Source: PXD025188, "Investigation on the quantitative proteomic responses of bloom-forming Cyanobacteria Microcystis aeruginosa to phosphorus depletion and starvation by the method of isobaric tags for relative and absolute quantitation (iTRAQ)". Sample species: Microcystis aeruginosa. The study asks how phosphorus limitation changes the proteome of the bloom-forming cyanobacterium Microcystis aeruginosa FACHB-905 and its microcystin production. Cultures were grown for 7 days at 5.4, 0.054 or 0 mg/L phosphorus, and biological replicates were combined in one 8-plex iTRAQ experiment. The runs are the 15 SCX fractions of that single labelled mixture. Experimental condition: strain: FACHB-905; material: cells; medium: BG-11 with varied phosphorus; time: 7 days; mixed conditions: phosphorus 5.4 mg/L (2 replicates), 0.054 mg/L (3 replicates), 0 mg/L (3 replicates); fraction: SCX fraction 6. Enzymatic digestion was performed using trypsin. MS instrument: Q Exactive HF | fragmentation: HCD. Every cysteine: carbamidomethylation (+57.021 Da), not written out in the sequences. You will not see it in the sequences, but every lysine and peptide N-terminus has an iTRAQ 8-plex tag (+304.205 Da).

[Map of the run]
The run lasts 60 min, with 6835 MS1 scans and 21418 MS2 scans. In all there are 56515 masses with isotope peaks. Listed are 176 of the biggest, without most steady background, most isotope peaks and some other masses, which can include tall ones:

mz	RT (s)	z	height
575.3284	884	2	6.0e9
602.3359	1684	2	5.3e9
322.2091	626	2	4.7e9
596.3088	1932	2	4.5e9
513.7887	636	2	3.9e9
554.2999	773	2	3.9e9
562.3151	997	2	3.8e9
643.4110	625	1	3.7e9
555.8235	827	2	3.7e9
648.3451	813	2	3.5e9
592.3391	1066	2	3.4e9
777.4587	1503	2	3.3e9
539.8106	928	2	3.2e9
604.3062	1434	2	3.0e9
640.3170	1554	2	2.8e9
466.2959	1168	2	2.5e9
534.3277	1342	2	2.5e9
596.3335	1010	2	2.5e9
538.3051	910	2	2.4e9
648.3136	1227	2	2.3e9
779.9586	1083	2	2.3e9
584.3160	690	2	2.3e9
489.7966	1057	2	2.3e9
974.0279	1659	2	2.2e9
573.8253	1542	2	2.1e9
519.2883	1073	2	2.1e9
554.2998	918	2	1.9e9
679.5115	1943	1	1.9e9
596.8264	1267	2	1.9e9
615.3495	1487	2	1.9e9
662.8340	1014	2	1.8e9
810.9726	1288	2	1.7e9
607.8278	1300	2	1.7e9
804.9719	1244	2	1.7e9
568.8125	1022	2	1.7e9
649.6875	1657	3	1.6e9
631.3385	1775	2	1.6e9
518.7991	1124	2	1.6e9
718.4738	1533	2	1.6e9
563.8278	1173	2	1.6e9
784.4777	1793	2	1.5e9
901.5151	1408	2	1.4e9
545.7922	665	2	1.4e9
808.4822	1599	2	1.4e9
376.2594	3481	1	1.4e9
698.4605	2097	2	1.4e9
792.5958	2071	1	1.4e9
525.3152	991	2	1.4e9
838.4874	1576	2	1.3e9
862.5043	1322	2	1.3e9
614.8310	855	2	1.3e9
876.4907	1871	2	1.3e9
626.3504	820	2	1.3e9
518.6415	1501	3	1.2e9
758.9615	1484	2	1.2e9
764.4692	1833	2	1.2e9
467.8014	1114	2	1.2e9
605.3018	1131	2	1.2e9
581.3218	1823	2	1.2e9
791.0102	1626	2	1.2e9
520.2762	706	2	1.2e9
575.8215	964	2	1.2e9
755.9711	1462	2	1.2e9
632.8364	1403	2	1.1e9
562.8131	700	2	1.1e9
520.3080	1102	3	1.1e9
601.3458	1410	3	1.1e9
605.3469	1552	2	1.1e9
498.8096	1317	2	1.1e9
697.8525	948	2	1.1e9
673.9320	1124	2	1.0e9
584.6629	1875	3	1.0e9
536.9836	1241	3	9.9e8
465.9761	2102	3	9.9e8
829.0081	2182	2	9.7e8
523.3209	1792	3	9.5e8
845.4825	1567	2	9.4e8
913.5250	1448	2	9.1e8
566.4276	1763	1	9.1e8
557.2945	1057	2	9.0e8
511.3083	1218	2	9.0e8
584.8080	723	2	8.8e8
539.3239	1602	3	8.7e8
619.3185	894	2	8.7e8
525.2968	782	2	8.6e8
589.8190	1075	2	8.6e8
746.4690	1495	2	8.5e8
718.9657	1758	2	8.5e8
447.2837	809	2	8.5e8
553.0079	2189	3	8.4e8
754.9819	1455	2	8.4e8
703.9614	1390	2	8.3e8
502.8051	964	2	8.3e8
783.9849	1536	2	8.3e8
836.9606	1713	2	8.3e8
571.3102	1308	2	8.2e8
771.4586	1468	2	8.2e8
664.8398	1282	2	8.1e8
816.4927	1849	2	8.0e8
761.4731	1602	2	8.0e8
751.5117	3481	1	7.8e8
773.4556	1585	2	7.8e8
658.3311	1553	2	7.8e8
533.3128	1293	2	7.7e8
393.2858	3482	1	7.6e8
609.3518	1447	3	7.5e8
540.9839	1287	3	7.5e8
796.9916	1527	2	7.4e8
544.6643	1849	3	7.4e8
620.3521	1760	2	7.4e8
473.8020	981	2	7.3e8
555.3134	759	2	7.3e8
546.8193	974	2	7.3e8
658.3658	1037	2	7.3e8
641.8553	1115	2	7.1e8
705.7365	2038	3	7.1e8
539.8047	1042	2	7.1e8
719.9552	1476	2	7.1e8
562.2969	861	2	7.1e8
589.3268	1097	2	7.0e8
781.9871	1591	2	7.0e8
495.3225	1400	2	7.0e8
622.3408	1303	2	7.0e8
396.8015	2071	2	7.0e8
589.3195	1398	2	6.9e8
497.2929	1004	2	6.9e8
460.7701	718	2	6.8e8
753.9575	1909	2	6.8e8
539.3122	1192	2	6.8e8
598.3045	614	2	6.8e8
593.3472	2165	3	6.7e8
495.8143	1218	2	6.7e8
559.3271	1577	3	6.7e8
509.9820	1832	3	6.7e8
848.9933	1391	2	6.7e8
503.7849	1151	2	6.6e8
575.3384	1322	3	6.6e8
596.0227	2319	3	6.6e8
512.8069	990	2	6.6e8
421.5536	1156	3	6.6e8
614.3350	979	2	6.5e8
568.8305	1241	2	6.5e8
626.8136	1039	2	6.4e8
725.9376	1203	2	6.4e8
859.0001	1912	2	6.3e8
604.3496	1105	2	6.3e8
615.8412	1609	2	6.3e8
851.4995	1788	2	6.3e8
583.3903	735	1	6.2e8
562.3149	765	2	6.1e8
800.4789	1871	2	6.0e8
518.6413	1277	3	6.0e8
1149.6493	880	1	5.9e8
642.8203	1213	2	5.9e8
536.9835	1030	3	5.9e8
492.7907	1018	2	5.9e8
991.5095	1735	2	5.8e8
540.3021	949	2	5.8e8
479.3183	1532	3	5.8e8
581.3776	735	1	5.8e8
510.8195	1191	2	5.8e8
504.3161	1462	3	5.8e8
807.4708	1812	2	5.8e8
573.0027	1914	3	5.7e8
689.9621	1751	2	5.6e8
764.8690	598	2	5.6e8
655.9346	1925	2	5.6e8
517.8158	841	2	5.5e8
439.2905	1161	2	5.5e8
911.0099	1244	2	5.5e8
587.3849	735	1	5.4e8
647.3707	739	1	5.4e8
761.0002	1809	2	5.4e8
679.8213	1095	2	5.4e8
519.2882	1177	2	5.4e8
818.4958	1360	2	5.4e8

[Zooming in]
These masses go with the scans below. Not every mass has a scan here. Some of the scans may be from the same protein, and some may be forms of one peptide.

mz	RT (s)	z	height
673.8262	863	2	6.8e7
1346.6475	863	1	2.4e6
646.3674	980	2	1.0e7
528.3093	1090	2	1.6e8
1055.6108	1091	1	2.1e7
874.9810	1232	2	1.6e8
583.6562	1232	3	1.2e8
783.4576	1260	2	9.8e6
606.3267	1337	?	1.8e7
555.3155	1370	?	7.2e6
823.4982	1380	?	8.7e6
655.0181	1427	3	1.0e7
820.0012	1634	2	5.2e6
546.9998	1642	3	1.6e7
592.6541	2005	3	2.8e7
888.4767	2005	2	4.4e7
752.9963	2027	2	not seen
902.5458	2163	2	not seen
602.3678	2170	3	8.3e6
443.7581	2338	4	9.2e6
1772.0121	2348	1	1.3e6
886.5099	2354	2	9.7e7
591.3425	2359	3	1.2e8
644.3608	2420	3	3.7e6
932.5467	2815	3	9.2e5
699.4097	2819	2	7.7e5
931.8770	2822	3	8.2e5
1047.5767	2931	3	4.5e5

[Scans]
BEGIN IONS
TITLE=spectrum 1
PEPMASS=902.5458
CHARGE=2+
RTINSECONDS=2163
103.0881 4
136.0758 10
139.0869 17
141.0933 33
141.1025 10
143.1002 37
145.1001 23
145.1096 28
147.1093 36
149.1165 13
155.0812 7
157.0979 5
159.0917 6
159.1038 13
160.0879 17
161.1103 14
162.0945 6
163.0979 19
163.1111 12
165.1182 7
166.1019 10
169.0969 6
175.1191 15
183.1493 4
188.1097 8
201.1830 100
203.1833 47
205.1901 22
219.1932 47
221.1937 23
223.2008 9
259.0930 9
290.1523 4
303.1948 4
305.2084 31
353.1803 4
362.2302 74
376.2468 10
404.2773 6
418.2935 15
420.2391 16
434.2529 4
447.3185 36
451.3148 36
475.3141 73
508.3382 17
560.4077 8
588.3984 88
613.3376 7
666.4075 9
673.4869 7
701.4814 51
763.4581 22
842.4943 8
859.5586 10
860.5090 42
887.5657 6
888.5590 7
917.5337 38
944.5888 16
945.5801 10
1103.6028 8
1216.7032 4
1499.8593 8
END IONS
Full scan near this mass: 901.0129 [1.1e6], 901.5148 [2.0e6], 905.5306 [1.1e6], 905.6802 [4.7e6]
Fragment assignments:
- y(1) +K, 451.3148
- y(2) +G, 508.3382
- y(4) +GT, 666.4075
- y(5) +P, 763.4581
- y(6) +P, 860.5090
- y(7) +G, 917.5337
- y(8) +W, 1103.6028
- y(9) +L, 1216.7032
- b(1) +G, 362.2302
- b(2) +I, 475.3141
- b(3) +L, 588.3984
- b(4) +L, 701.4814
- b(5) +W, 887.5657
- b(6) +G, 944.5888
- y(6)-H2O, 842.4943
- a(2), 447.3185
- a(3), 560.4077
- a(4), 673.4869
- int(GP), 155.0812
- int(PPGT), 353.1803
- imm. W, 159.0917
- intact tag, 305.2084
Peptide: GILLWGPPGTGK - near certain

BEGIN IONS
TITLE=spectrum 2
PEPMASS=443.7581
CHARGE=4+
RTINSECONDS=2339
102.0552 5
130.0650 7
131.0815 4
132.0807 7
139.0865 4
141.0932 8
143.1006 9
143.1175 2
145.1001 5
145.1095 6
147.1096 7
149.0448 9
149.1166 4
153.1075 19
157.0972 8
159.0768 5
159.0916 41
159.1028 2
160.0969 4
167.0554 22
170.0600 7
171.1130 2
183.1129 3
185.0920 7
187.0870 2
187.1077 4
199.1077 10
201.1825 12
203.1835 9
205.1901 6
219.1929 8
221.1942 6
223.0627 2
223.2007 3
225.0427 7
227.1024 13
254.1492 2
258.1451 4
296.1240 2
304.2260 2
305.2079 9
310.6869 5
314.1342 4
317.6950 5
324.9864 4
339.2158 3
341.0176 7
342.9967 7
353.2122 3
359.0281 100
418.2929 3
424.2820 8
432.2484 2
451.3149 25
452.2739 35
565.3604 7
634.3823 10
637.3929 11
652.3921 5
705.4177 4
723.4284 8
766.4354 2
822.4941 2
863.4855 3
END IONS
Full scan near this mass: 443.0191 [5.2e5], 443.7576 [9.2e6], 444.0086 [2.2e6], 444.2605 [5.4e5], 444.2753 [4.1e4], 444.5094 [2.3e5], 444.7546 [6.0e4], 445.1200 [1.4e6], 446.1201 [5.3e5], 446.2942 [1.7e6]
Fragment assignments:
- y(1) +K, 451.3149
- y(2) +W, 637.3929
- y(3) +E, 766.4354
- y(4) +P, 863.4855
- y(4) 2+, 432.2484
- b(1) +F, 452.2739
- b(2) +L, 565.3604
- b(3) +S, 652.3921
- b(4) +A, 723.4284
- b(5) +V, 822.4941
- y(2)-NH3 2+, 310.6869
- b(3)-H2O, 634.3823
- b(4)-H2O, 705.4177
- a(1), 424.2820
- int(SAV), 258.1451
- int(SPE-H2O), 296.1240
- int(SPE), 314.1342
- imm. E, 102.0552
- imm. W, 159.0916
- intact tag, 305.2079
- imm. W isotope, 160.0969
Peptide: FLSAVSPEWK - near certain

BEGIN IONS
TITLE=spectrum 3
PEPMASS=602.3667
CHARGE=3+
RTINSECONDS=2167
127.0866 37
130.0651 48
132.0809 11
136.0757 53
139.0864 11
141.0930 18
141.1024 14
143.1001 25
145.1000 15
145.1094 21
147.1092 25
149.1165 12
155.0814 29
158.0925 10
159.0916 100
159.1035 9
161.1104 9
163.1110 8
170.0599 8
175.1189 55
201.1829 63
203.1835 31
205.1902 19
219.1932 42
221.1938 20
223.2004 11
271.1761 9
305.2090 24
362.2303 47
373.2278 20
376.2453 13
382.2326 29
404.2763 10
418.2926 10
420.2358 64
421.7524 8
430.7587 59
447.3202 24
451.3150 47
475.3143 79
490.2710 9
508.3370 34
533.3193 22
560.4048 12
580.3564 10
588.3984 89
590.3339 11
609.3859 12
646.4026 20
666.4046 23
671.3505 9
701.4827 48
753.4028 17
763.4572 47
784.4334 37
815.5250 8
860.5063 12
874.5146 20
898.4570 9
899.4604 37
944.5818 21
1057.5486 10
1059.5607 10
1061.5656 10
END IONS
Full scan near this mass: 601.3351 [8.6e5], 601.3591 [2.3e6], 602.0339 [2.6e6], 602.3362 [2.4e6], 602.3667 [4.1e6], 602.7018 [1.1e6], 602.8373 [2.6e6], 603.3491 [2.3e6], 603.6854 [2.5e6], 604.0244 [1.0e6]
Fragment assignments:
- y(1) +K, 451.3150
- y(2) +G, 508.3370
- y(3) +T, 609.3859
- y(4) +G, 666.4046
- y(5) +P, 763.4572
- y(5) 2+, 382.2326
- y(6) +P, 860.5063
- y(6) 2+, 430.7587
- b(1) +G, 362.2303
- b(2) +I, 475.3143
- b(3) +L, 588.3984
- b(4) +L, 701.4827
- b(6) +WG, 944.5818
- y(5)-H2O 2+, 373.2278
- y(6)-H2O 2+, 421.7524
- a(2), 447.3202
- a(3), 560.4048
- int(GP-CO), 127.0866
- int(GP), 155.0814
- imm. W, 159.0916
- intact tag, 305.2090
Peptide: GILLWGPPGTGK picked at isotope +1 - near certain

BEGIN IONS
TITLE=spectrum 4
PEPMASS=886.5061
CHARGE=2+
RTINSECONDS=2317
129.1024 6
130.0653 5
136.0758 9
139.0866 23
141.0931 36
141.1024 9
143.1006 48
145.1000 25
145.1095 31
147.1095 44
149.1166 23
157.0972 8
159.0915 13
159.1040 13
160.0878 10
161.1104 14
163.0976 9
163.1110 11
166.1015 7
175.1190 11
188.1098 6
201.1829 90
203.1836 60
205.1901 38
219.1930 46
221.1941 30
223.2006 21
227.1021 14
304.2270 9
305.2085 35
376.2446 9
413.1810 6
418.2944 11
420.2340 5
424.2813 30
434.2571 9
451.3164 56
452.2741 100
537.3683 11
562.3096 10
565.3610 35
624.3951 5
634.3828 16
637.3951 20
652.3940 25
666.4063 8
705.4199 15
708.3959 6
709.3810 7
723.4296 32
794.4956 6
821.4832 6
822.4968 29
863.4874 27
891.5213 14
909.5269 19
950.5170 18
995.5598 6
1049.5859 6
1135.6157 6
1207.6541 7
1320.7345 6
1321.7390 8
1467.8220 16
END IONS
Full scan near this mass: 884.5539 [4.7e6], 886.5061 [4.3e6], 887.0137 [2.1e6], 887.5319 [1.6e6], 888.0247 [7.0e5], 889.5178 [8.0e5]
The same neutral mass as scan 2, at another charge and at about the same time. Recurring here: scan 2's b(1), b(2), b(3), b(4), b(5), y(1), y(2) and y(4).
Fragment assignments:
- y(1) +K, 451.3164
- y(2) +W, 637.3951
- y(4) +PE, 863.4874
- y(5) +S, 950.5170
- y(6) +V, 1049.5859
- y(8) +SA, 1207.6541
- y(9) +L, 1320.7345
- b(1) +F, 452.2741
- b(2) +L, 565.3610
- b(3) +S, 652.3940
- b(4) +A, 723.4296
- b(5) +V, 822.4968
- b(6) +S, 909.5269
- b(8) +PE, 1135.6157
- b(3)-H2O, 634.3828
- b(4)-H2O, 705.4199
- b(6)-H2O, 891.5213
- a(1), 424.2813
- a(2), 537.3683
- a(3), 624.3951
- int(PEW), 413.1810
- imm. W, 159.0915
- intact tag, 305.2085
- y(9) isotope, 1321.7390
Peptide: FLSAVSPEWK - very likely

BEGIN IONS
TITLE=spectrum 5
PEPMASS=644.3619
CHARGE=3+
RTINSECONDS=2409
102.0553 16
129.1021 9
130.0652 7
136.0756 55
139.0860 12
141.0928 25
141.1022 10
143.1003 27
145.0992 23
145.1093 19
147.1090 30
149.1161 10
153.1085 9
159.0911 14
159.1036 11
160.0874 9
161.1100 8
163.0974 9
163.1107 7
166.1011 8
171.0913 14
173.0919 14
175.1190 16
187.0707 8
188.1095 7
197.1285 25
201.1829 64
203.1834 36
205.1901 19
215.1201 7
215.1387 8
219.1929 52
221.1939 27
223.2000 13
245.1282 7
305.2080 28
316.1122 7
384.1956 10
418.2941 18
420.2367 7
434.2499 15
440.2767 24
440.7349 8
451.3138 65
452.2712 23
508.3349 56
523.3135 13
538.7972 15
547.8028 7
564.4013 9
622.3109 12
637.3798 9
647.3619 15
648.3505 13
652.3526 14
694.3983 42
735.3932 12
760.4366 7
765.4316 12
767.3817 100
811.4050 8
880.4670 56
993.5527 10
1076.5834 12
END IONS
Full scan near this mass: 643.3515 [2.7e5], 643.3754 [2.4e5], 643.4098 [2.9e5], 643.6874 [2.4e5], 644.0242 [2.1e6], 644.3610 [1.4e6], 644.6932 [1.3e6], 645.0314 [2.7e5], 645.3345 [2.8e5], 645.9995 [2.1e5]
Fragment assignments:
- y(1) +K, 451.3138
- y(2) +G, 508.3349
- y(3) +E, 637.3798
- y(4) +G, 694.3983
- y(5) +A, 765.4316
- b(1) +F, 452.2712
- b(2) +A, 523.3135
- b(3) +E, 652.3526
- b(4) +D, 767.3817
- b(5) +I, 880.4670
- b(6) +L, 993.5527
- b(7)-H2O, 1076.5834
- int(AED), 316.1122
- imm. E, 102.0553
- intact tag, 305.2080
Peptide: FAEDILTAAGEGK picked at isotope +1 - near certain

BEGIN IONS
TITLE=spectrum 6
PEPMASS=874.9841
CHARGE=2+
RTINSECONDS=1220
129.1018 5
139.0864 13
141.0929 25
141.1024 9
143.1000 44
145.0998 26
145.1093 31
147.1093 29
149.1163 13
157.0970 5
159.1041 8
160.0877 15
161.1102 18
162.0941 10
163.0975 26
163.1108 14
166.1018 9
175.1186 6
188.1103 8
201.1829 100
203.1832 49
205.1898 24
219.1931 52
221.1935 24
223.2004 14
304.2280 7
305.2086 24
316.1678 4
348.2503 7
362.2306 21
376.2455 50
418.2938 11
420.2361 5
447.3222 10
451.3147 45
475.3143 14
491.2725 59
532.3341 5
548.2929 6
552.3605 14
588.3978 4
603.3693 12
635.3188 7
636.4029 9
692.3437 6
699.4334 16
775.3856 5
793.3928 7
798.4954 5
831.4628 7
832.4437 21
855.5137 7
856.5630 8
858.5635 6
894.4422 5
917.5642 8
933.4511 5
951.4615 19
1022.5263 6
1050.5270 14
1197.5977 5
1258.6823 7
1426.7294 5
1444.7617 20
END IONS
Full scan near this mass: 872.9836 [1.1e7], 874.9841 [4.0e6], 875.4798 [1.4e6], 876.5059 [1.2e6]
Fragment assignments:
- y(1) +K, 451.3147
- y(2) +T, 552.3605
- y(3) +F, 699.4334
- y(4) +V, 798.4954
- y(5) +G, 855.5137
- y(10), 1258.6823
- b(1) +A, 376.2455
- b(2) +D, 491.2725
- b(3) +G, 548.2929
- b(4) +S, 635.3188
- b(5) +G, 692.3437
- b(6) +T, 793.3928
- b(7) +T, 894.4422
- b(8) +G, 951.4615
- b(9) +V, 1050.5270
- b(10) +F, 1197.5977
- b(6)-H2O, 775.3856
- b(8)-H2O, 933.4511
- a(1), 348.2503
- a(9), 1022.5263
- intact tag, 305.2086
Peptide: ADGSGTTGVFTK - near certain

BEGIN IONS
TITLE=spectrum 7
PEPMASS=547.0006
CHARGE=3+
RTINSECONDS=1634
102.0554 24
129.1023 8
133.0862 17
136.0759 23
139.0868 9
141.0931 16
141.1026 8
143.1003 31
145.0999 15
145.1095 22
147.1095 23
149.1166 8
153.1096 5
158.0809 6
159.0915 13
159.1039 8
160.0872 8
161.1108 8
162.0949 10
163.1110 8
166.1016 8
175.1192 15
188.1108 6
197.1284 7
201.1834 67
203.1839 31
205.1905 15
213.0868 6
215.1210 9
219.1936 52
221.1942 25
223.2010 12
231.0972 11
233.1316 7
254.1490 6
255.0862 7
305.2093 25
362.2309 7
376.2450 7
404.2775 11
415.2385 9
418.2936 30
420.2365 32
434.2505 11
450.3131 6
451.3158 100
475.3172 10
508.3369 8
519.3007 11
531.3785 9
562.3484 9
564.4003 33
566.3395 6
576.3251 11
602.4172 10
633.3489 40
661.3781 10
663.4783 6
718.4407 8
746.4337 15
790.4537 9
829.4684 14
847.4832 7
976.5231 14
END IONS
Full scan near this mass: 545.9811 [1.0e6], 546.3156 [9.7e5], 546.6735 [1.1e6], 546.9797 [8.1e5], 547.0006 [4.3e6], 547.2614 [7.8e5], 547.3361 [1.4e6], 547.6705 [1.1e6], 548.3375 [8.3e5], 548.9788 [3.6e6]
Fragment assignments:
- y(1) +K, 451.3158
- y(2) +I, 564.4003
- y(3) +V, 663.4783
- b(1) +D, 420.2365
- b(2) +V, 519.3007
- b(3) +G, 576.3251
- b(4) +G, 633.3489
- b(5) +L, 746.4337
- b(6) +T, 847.4832
- b(7) +E, 976.5231
- b(6)-H2O, 829.4684
- a(5), 718.4407
- imm. E, 102.0554
- intact tag, 305.2093
Peptide: DVGGLTEVIK - near certain

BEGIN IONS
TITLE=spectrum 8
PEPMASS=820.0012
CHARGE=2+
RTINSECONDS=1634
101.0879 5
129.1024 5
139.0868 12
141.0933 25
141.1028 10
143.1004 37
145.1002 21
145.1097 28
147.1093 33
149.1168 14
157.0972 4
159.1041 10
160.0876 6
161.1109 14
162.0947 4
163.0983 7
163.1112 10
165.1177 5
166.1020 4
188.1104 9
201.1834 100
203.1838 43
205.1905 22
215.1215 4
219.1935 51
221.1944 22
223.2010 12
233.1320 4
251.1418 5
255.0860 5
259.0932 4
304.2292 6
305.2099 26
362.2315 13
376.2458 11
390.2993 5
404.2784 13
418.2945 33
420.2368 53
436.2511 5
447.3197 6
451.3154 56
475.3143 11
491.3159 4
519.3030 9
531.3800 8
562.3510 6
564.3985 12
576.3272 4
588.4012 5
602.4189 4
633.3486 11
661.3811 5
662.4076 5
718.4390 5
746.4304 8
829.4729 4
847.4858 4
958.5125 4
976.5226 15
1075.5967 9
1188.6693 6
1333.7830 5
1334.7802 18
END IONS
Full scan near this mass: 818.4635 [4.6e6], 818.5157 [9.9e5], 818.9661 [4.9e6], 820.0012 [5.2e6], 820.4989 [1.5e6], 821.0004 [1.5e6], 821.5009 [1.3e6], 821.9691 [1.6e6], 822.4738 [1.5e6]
The same neutral mass as scan 7, in a different charge state and at about the same time. Shared peaks include that scan's b(2), b(3), b(4), b(5), b(6), b(7), y(1) and y(2).
Fragment assignments:
- y(1) +K, 451.3154
- y(2) +I, 564.3985
- b(1) +D, 420.2368
- b(2) +V, 519.3030
- b(3) +G, 576.3272
- b(4) +G, 633.3486
- b(5) +L, 746.4304
- b(6) +T, 847.4858
- b(7) +E, 976.5226
- b(8) +V, 1075.5967
- b(9) +I, 1188.6693
- b(6)-H2O, 829.4729
- b(7)-H2O, 958.5125
- a(2), 491.3159
- a(5), 718.4390
- intact tag, 305.2099
Peptide: DVGGLTEVIK - very likely

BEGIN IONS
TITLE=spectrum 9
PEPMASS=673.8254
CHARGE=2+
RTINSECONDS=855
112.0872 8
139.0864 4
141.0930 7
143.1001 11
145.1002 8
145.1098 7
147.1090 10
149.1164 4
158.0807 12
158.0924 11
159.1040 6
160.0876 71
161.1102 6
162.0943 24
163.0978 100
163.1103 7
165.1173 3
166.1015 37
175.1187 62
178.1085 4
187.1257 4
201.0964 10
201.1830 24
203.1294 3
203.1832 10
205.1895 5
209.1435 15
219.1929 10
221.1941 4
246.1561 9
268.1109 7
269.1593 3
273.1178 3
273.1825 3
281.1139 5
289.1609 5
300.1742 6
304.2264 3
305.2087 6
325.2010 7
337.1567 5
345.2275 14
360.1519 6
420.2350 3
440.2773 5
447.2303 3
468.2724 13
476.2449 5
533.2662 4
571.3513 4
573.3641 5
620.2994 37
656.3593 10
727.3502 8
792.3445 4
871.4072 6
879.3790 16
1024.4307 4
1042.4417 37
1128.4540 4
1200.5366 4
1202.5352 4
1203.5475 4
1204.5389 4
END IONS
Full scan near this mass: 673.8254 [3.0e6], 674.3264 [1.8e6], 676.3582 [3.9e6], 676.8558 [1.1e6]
Fragment assignments:
- y(1) +R, 175.1187
- y(4) +VSD, 476.2449
- y(5) +G, 533.2662
- y(6) +S, 620.2994
- y(8) +GD, 792.3445
- y(9) +S, 879.3790
- b(1) +Y, 468.2724
- b(4) +SGD, 727.3502
- b(6) +SG, 871.4072
- y(1)-NH3, 158.0924
- y(2)-NH3, 273.1178
- y(3)-NH3, 360.1519
- a(1), 440.2773
- imm. R-NH3, 112.0872
Peptide: YSGDSGVSDR - near certain

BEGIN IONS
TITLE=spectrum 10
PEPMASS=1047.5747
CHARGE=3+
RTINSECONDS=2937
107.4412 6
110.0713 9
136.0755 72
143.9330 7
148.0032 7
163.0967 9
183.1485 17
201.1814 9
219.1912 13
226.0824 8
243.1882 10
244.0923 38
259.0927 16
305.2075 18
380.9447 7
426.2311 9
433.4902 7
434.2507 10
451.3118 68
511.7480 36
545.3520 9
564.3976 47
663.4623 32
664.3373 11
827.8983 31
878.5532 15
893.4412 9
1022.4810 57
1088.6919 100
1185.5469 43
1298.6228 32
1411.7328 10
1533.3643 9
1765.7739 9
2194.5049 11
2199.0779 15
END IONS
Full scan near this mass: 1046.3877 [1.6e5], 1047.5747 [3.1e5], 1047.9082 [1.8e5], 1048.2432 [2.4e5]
Fragment assignments:
- y(1) +K, 451.3118
- y(2) +L, 564.3976
- y(3) +V, 663.4623
- y(5) +SQ, 878.5532
- y(7) +PI, 1088.6919
- b(1) +E, 434.2507
- b(3) +TE, 664.3373
- b(5) +TQ, 893.4412
- b(6) +E, 1022.4810
- b(7) +Y, 1185.5469
- b(8) +L, 1298.6228
- int(NE), 244.0923
- int(PISQ), 426.2311
- imm. Y, 136.0755
- intact tag, 305.2075
Peptide: ETETQEYLINEVEGLPISQVLK - near certain

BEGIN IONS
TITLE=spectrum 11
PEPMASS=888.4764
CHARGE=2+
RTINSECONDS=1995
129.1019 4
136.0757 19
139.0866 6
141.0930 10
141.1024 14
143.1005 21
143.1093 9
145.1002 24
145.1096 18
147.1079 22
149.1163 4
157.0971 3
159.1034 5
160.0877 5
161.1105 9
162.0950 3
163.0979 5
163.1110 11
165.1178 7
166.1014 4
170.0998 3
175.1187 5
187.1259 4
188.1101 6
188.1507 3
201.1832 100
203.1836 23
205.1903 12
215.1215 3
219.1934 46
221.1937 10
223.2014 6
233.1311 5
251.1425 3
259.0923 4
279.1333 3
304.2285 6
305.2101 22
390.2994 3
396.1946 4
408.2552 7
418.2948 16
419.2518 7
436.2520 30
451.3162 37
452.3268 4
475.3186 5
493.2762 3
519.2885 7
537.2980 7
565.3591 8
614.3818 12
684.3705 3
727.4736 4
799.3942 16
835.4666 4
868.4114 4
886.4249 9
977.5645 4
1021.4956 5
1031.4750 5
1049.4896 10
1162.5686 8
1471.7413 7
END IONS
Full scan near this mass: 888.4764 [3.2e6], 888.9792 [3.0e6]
Fragment assignments:
- y(1) +K, 451.3162
- y(2) +Y, 614.3818
- y(3) +L, 727.4736
- y(5) +SY, 977.5645
- b(1) +M, 436.2520
- b(2) +T, 537.2980
- b(3) +F, 684.3705
- b(4) +D, 799.3942
- b(5) +S, 886.4249
- b(6) +Y, 1049.4896
- b(7) +L, 1162.5686
- b(2)-H2O, 519.2885
- b(5)-H2O, 868.4114
- b(6)-H2O, 1031.4750
- a(1), 408.2552
- a(6), 1021.4956
- imm. Y, 136.0757
- intact tag, 305.2101
Peptide: MTFDSYLYK - near certain

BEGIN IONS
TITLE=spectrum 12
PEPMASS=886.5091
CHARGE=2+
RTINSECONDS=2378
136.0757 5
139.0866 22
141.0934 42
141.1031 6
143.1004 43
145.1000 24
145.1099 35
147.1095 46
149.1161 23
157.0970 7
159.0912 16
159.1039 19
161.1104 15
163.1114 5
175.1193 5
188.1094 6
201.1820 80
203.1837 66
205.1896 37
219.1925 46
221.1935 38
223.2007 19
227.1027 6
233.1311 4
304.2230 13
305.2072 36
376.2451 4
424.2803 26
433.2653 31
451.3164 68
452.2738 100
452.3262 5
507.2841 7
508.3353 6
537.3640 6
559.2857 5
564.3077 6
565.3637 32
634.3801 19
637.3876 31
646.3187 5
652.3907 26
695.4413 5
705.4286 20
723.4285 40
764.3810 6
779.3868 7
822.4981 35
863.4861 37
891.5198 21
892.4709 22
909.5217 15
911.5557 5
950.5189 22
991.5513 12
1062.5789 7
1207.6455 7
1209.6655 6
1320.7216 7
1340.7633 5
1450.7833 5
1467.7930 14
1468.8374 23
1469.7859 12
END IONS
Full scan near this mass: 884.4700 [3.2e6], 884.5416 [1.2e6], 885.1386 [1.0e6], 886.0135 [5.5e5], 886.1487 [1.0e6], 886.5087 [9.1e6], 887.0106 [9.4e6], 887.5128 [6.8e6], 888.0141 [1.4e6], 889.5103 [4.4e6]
Same neutral mass as scan 2, in a different charge state. Recurring here: that scan's b(1), b(2), b(3), b(4), b(5), y(1), y(2) and y(4).
Fragment assignments:
- y(1) +K, 451.3164
- y(2) +W, 637.3876
- y(4) +PE, 863.4861
- y(5) +S, 950.5189
- y(8) +SAV, 1207.6455
- y(9) +L, 1320.7216
- b(1) +F, 452.2738
- b(2) +L, 565.3637
- b(3) +S, 652.3907
- b(4) +A, 723.4285
- b(5) +V, 822.4981
- b(6) +S, 909.5217
- b(3)-H2O, 634.3801
- b(4)-H2O, 705.4286
- b(6)-H2O, 891.5198
- a(1), 424.2803
- a(2), 537.3640
- imm. W, 159.0912
- intact tag, 305.2072
Peptide: FLSAVSPEWK - near certain

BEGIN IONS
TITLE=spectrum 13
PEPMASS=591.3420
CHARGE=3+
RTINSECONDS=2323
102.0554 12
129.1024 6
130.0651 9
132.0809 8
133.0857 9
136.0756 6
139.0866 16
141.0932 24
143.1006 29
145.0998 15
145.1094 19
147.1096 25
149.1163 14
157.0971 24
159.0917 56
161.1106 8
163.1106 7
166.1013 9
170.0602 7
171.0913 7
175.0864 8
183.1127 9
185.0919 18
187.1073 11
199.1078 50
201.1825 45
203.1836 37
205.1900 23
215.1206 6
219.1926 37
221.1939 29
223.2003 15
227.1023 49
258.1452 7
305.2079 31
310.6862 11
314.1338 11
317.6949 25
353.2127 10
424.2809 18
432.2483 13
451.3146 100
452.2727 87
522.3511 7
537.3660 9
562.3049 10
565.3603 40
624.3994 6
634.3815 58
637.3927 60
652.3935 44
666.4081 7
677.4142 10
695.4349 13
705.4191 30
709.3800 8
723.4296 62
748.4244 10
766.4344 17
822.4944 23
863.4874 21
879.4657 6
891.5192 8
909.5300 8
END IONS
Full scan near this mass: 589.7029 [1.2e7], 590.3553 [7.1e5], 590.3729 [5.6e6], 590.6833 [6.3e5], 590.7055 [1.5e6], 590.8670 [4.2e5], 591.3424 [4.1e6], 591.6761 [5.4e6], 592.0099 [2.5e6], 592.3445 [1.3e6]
Same neutral mass as scan 12, in a different charge state. Shared peaks include scan 12's b(2), b(3), b(4), b(5), b(6), y(1), y(2) and y(4).
Fragment assignments:
- y(1) +K, 451.3146
- y(2) +W, 637.3927
- y(3) +E, 766.4344
- y(4) +P, 863.4874
- y(4) 2+, 432.2483
- b(1) +F, 452.2727
- b(2) +L, 565.3603
- b(3) +S, 652.3935
- b(4) +A, 723.4296
- b(5) +V, 822.4944
- b(6) +S, 909.5300
- y(2)-NH3 2+, 310.6862
- y(3)-H2O, 748.4244
- b(3)-H2O, 634.3815
- b(4)-H2O, 705.4191
- b(6)-H2O, 891.5192
- a(1), 424.2809
- a(2), 537.3660
- a(3), 624.3994
- a(4), 695.4349
- int(SP-CO), 157.0971
- int(SP), 185.0919
- int(VS), 187.1073
- int(PE-CO), 199.1078
- int(PE), 227.1023
- int(SAV), 258.1452
- int(SPE), 314.1338
- imm. E, 102.0554
- imm. W, 159.0917
- intact tag, 305.2079
Peptide: FLSAVSPEWK - near certain

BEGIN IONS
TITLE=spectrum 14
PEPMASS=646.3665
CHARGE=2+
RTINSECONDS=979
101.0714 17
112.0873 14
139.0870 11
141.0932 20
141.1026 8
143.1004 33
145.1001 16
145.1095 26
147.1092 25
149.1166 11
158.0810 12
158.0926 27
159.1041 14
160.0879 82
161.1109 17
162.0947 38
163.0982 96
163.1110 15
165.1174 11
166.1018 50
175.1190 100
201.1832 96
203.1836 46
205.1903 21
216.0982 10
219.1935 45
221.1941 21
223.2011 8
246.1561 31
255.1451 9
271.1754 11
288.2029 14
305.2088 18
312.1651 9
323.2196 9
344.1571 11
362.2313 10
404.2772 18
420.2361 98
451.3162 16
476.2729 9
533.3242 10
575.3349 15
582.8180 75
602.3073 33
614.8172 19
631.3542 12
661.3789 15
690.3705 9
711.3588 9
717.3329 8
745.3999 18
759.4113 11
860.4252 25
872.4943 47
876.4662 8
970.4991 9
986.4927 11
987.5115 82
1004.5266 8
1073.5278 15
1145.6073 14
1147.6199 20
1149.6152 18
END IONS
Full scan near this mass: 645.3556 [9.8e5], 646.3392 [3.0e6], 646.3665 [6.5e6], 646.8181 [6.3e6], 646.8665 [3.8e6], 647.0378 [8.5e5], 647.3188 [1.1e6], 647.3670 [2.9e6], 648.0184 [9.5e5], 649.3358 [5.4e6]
Fragment assignments:
- y(1) +R, 175.1190
- y(2) +I, 288.2029
- y(5) +SQQ, 631.3542
- y(6) +Q, 759.4113
- y(7) +L, 872.4943
- b(1) +D, 420.2361
- b(2) +L, 533.3242
- b(3) +Q, 661.3789
- b(5) +SQ, 876.4662
- b(6) +Q, 1004.5266
- y(1)-NH3, 158.0926
- y(2)-NH3, 271.1754
- b(6)-NH3, 987.5115
- int(QSQ), 344.1571
- imm. Q, 101.0714
- imm. R-NH3, 112.0873
Peptide: DLQSQQIR - very likely

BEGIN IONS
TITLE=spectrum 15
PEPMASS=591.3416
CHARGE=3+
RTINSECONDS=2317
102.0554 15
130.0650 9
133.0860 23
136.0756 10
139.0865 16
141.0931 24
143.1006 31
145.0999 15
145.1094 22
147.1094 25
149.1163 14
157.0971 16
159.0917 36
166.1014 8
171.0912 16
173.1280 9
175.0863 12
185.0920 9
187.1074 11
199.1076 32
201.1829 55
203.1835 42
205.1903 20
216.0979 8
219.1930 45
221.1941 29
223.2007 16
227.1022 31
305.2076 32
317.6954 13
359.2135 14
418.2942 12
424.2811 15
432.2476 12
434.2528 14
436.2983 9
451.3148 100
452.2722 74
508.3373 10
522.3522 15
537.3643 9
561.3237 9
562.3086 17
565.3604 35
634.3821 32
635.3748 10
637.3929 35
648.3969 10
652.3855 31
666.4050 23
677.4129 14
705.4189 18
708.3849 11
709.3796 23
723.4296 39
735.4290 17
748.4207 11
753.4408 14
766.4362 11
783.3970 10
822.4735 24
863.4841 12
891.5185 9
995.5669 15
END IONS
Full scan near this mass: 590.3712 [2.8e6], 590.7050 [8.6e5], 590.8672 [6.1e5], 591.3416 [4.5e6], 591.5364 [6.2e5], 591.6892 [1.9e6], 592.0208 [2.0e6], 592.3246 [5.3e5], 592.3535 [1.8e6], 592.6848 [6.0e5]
The same neutral mass as scan 2, in a different charge state and at about the same time. The peaks in common include scan 2's b(2), b(3), b(4), y(1), y(2), y(3), y(4) and y(4) 2+.
Fragment assignments:
- y(1) +K, 451.3148
- y(2) +W, 637.3929
- y(3) +E, 766.4362
- y(4) +P, 863.4841
- y(4) 2+, 432.2476
- b(1) +F, 452.2722
- b(2) +L, 565.3604
- b(3) +S, 652.3855
- b(4) +A, 723.4296
- y(3)-H2O, 748.4207
- b(3)-H2O, 634.3821
- b(4)-H2O, 705.4189
- b(6)-H2O, 891.5185
- a(1), 424.2811
- a(2), 537.3643
- imm. E, 102.0554
- imm. W, 159.0917
- intact tag, 305.2076
Peptide: FLSAVSPEWK - near certain

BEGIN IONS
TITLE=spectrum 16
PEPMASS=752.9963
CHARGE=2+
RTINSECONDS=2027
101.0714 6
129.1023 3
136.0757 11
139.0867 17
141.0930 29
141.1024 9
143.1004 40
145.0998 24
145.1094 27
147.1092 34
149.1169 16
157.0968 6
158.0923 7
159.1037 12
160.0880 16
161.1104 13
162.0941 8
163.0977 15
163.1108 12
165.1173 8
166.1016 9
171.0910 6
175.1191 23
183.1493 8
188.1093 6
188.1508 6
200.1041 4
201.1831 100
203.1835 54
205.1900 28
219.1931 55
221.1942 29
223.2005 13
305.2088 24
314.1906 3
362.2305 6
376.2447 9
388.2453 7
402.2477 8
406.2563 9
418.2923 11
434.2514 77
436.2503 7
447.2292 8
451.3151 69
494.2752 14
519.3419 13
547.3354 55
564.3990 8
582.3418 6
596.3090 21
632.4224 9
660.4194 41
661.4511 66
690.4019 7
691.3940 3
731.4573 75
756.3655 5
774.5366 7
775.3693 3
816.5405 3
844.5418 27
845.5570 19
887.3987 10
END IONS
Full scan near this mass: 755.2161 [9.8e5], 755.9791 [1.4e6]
Fragment assignments:
- y(1) +K, 451.3151
- y(2) +L, 564.3990
- y(3) +P, 661.4511
- y(4) +I, 774.5366
- b(1) +E, 434.2514
- b(2) +L, 547.3354
- b(3) +I, 660.4194
- b(4) +A, 731.4573
- b(5) +I, 844.5418
- a(1), 406.2563
- a(2), 519.3419
- a(3), 632.4224
- a(5), 816.5405
- intact tag, 305.2088
Peptide: ELIAIPLK - near certain

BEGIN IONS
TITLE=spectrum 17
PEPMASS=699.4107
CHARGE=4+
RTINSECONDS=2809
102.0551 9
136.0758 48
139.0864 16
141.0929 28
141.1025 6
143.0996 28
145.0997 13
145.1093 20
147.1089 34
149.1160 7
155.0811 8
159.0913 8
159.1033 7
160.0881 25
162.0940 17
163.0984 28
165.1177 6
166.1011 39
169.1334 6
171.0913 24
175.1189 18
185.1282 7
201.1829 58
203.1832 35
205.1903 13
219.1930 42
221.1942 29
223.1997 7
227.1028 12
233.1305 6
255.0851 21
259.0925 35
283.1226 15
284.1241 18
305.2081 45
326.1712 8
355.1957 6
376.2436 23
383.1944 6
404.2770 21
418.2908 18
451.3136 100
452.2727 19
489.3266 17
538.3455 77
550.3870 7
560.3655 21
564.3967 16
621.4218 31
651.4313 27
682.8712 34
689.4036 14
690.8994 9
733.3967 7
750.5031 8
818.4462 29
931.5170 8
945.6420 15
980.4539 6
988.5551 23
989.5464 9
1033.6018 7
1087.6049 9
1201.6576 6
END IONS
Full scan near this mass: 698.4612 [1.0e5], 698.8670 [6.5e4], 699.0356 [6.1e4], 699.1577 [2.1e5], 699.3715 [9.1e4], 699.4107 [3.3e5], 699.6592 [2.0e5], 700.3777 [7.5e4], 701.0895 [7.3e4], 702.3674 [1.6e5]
Fragment assignments:
- y(1) +K, 451.3136
- y(2) +S, 538.3455
- y(3) +I, 651.4313
- y(4) +V, 750.5031
- y(7) +GPE, 1033.6018
- b(1) +A, 376.2436
- b(2) +L, 489.3266
- b(3) +A, 560.3655
- b(4) +E, 689.4036
- b(5) +E, 818.4462
- b(6) +L, 931.5170
- b(7) +G, 988.5551
- b(8) +V, 1087.6049
- b(9) +N, 1201.6576
- imm. E, 102.0551
- imm. Y, 136.0758
- intact tag, 305.2081
Peptide: ALAEELGVNYIALVGPEVISK picked at isotope +1 - near certain

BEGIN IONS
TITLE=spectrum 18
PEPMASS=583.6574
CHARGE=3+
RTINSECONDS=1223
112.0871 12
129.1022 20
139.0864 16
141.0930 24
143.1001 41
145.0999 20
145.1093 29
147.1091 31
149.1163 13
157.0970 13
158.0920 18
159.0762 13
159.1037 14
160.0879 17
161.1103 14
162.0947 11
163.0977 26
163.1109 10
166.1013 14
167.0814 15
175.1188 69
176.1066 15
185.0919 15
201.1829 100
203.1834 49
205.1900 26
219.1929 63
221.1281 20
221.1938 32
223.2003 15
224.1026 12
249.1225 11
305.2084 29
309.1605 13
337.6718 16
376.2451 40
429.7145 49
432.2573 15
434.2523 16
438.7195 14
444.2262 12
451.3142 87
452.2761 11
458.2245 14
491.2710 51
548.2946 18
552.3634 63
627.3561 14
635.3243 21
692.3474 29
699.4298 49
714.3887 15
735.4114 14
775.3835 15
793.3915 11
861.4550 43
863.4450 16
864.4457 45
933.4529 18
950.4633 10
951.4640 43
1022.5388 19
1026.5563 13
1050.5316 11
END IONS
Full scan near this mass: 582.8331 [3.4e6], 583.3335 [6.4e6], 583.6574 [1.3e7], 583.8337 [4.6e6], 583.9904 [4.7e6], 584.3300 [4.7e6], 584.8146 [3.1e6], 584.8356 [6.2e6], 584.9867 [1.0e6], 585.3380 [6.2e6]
Same neutral mass as scan 6, at another charge and at about the same time. The peaks in common include scan 6's b(4), b(5), b(6), b(8), b(9), y(1), y(2) and y(3).
Fragment assignments:
- y(1) +K, 451.3142
- y(2) +T, 552.3634
- y(3) +F, 699.4298
- b(1) +A, 376.2451
- b(2) +D, 491.2710
- b(3) +G, 548.2946
- b(4) +S, 635.3243
- b(5) +G, 692.3474
- b(6) +T, 793.3915
- b(8) +TG, 951.4640
- b(9) +V, 1050.5316
- b(6)-H2O, 775.3835
- b(8)-H2O, 933.4529
- a(9), 1022.5388
- intact tag, 305.2084
Peptide: ADGSGTTGVFTK - near certain

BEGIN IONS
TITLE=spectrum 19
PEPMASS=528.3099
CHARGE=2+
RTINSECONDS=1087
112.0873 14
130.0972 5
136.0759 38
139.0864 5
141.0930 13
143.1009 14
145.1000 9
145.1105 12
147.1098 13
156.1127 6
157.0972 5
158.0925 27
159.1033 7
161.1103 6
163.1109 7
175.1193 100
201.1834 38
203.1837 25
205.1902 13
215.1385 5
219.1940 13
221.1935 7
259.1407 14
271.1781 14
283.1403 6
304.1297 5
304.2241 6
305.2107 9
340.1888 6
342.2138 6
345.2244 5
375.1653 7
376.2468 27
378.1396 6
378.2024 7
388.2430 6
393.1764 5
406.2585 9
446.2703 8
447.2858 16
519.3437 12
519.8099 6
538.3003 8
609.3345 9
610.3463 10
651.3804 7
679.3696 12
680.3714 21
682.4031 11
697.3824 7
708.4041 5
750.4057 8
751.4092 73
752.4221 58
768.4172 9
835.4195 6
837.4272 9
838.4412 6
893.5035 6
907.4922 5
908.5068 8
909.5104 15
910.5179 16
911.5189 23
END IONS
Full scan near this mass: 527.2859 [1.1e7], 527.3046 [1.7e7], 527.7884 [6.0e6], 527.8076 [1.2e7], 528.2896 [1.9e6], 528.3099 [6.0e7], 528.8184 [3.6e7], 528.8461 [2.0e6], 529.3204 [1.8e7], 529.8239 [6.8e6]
Fragment assignments:
- y(1) +R, 175.1193
- y(4) +SAL, 446.2703
- y(5) +Y, 609.3345
- y(6) +A, 680.3714
- b(1) +A, 376.2468
- b(2) +A, 447.2858
- b(3) +Y, 610.3463
- b(4) +S, 697.3824
- b(5) +A, 768.4172
- y(1)-NH3, 158.0925
- y(2)-NH3, 271.1781
- y(3)-NH3, 342.2138
- b(4)-H2O, 679.3696
- b(5)-H2O, 750.4057
- int(AYSA), 393.1764
- imm. R-NH3, 112.0873
- imm. Y, 136.0759
- intact tag, 305.2107
Peptide: AAYSALR - near certain

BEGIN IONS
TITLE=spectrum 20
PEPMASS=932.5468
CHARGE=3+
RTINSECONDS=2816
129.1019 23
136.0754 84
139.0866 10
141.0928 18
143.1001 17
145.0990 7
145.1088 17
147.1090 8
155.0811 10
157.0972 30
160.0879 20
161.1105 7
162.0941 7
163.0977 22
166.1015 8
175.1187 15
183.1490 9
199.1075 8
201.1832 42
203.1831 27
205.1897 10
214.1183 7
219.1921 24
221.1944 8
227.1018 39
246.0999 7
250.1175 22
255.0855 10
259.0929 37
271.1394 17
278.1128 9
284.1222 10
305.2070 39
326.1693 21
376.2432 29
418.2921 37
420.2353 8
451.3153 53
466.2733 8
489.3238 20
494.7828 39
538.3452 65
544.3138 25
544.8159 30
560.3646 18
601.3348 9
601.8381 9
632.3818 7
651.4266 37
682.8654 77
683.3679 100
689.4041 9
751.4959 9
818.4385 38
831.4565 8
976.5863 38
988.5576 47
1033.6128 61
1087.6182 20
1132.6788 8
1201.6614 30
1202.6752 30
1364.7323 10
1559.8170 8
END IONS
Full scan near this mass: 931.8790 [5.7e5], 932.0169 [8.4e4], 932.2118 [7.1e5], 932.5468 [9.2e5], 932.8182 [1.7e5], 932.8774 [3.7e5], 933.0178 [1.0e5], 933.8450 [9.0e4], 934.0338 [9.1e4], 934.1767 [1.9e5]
Fragment assignments:
- y(1) +K, 451.3153
- y(2) +S, 538.3452
- y(3) +I, 651.4266
- y(6) +PEV, 976.5863
- y(7) +G, 1033.6128
- y(8) +V, 1132.6788
- b(1) +A, 376.2432
- b(2) +L, 489.3238
- b(3) +A, 560.3646
- b(4) +E, 689.4041
- b(5) +E, 818.4385
- b(7) +LG, 988.5576
- b(8) +V, 1087.6182
- b(9) +N, 1201.6614
- b(10) +Y, 1364.7323
- int(GVN), 271.1394
- int(GPE), 284.1222
- int(PEV), 326.1693
- imm. Y, 136.0754
- intact tag, 305.2070
- b(9) isotope, 1202.6752
Peptide: ALAEELGVNYIALVGPEVISK picked at isotope +2 - near certain

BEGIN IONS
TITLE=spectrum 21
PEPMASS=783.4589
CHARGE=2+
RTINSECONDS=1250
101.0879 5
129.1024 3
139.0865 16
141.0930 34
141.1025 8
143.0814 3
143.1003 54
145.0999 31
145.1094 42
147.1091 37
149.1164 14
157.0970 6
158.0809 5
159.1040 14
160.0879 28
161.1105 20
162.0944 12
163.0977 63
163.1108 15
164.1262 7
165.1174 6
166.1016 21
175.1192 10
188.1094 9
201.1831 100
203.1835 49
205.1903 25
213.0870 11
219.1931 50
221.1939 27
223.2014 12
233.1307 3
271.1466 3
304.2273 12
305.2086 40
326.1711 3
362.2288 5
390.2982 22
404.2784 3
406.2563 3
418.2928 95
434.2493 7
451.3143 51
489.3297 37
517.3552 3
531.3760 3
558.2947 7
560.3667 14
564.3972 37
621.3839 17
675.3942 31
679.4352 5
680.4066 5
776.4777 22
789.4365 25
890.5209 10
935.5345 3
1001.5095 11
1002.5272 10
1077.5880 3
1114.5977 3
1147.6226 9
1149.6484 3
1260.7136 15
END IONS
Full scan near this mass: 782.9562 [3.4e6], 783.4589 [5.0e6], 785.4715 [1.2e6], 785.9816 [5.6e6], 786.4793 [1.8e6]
Fragment assignments:
- y(1) +K, 451.3143
- y(2) +L, 564.3972
- y(3) +D, 679.4352
- y(4) +P, 776.4777
- y(5) +N, 890.5209
- y(8) +AAD, 1147.6226
- b(1) +I, 418.2928
- b(2) +A, 489.3297
- b(3) +A, 560.3667
- b(4) +D, 675.3942
- b(5) +N, 789.4365
- b(7) +PD, 1001.5095
- b(8) +L, 1114.5977
- a(1), 390.2982
- int(PDL), 326.1711
- intact tag, 305.2086
Peptide: IAADNPDLK picked at isotope +1 - near certain

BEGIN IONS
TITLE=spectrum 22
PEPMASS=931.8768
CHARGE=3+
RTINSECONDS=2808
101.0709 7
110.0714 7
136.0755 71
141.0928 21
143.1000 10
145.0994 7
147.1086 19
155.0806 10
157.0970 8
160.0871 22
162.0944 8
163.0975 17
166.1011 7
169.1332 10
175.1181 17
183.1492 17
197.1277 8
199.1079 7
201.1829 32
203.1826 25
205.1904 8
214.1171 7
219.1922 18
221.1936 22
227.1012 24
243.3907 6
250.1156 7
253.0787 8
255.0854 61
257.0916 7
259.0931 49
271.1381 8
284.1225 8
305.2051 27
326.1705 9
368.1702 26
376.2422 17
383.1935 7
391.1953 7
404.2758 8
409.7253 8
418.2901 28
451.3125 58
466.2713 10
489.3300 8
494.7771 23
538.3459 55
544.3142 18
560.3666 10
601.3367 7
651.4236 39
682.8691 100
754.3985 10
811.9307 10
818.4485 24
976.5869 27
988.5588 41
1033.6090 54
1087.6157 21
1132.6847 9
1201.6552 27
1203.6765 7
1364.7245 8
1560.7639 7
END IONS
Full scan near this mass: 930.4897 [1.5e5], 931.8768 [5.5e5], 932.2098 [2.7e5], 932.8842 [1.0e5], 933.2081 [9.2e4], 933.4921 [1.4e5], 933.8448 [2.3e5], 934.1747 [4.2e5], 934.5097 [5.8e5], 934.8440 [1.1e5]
Fragment assignments:
- y(1) +K, 451.3125
- y(2) +S, 538.3459
- y(3) +I, 651.4236
- y(6) +PEV, 976.5869
- y(7) +G, 1033.6090
- y(8) +V, 1132.6847
- b(1) +A, 376.2422
- b(2) +L, 489.3300
- b(3) +A, 560.3666
- b(5) +EE, 818.4485
- b(7) +LG, 988.5588
- b(8) +V, 1087.6157
- b(9) +N, 1201.6552
- b(10) +Y, 1364.7245
- int(GVN), 271.1381
- int(GPE), 284.1225
- int(PEV), 326.1705
- int(NYI), 391.1953
- imm. Y, 136.0755
Peptide: ALAEELGVNYIALVGPEVISK - near certain

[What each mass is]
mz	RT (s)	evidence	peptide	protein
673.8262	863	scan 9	YSGDSGVSDR	ftsH
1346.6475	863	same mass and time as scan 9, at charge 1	YSGDSGVSDR	ftsH
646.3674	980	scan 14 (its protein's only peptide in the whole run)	DLQSQQIR	smc (rests on one peptide)
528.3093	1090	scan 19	AAYSALR	ftsH
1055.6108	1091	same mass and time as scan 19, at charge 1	AAYSALR	ftsH
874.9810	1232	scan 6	ADGSGTTGVFTK	pstS
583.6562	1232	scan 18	ADGSGTTGVFTK	pstS
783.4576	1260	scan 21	IAADNPDLK picked at isotope +1	pstS
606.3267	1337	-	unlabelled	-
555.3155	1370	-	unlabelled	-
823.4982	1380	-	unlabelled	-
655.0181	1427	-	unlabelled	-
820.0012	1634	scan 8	DVGGLTEVIK	ftsH
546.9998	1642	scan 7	DVGGLTEVIK	ftsH
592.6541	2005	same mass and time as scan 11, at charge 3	MTFDSYLYK	chlP
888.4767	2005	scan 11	MTFDSYLYK	chlP
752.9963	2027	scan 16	ELIAIPLK	ftsH
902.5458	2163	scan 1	GILLWGPPGTGK	ftsH
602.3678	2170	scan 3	GILLWGPPGTGK picked at isotope +1	ftsH
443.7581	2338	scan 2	FLSAVSPEWK	pstS
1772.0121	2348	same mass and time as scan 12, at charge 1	FLSAVSPEWK	pstS
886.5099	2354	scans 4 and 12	FLSAVSPEWK	pstS
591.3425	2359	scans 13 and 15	FLSAVSPEWK	pstS
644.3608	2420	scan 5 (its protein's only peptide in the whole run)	FAEDILTAAGEGK picked at isotope +1	Hrp-dependent type III effector protein (B0JPZ7) (rests on one peptide)
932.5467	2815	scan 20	ALAEELGVNYIALVGPEVISK picked at isotope +2	ftsH
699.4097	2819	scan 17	ALAEELGVNYIALVGPEVISK picked at isotope +1	ftsH
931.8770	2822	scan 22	ALAEELGVNYIALVGPEVISK	ftsH
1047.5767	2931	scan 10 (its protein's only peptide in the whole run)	ETETQEYLINEVEGLPISQVLK	Uncharacterized protein (B0JJW7) (rests on one peptide)

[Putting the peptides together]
- Scans 1, 3, 7, 8, 9, 16, 17, 19, 20 and 22: 6 peptides of Cell division protein (ftsH, B0JPM0). These scans cover residues 95-104, 108-115, 147-167, 308-314, 396-407 and 472-481 of its 614 residues.
- Scans 2, 4, 6, 12, 13, 15, 18 and 21: 3 peptides of Phosphate-binding protein (pstS, B0JWI0). These scans cover residues 165-173 and 185-206 of its 373 residues.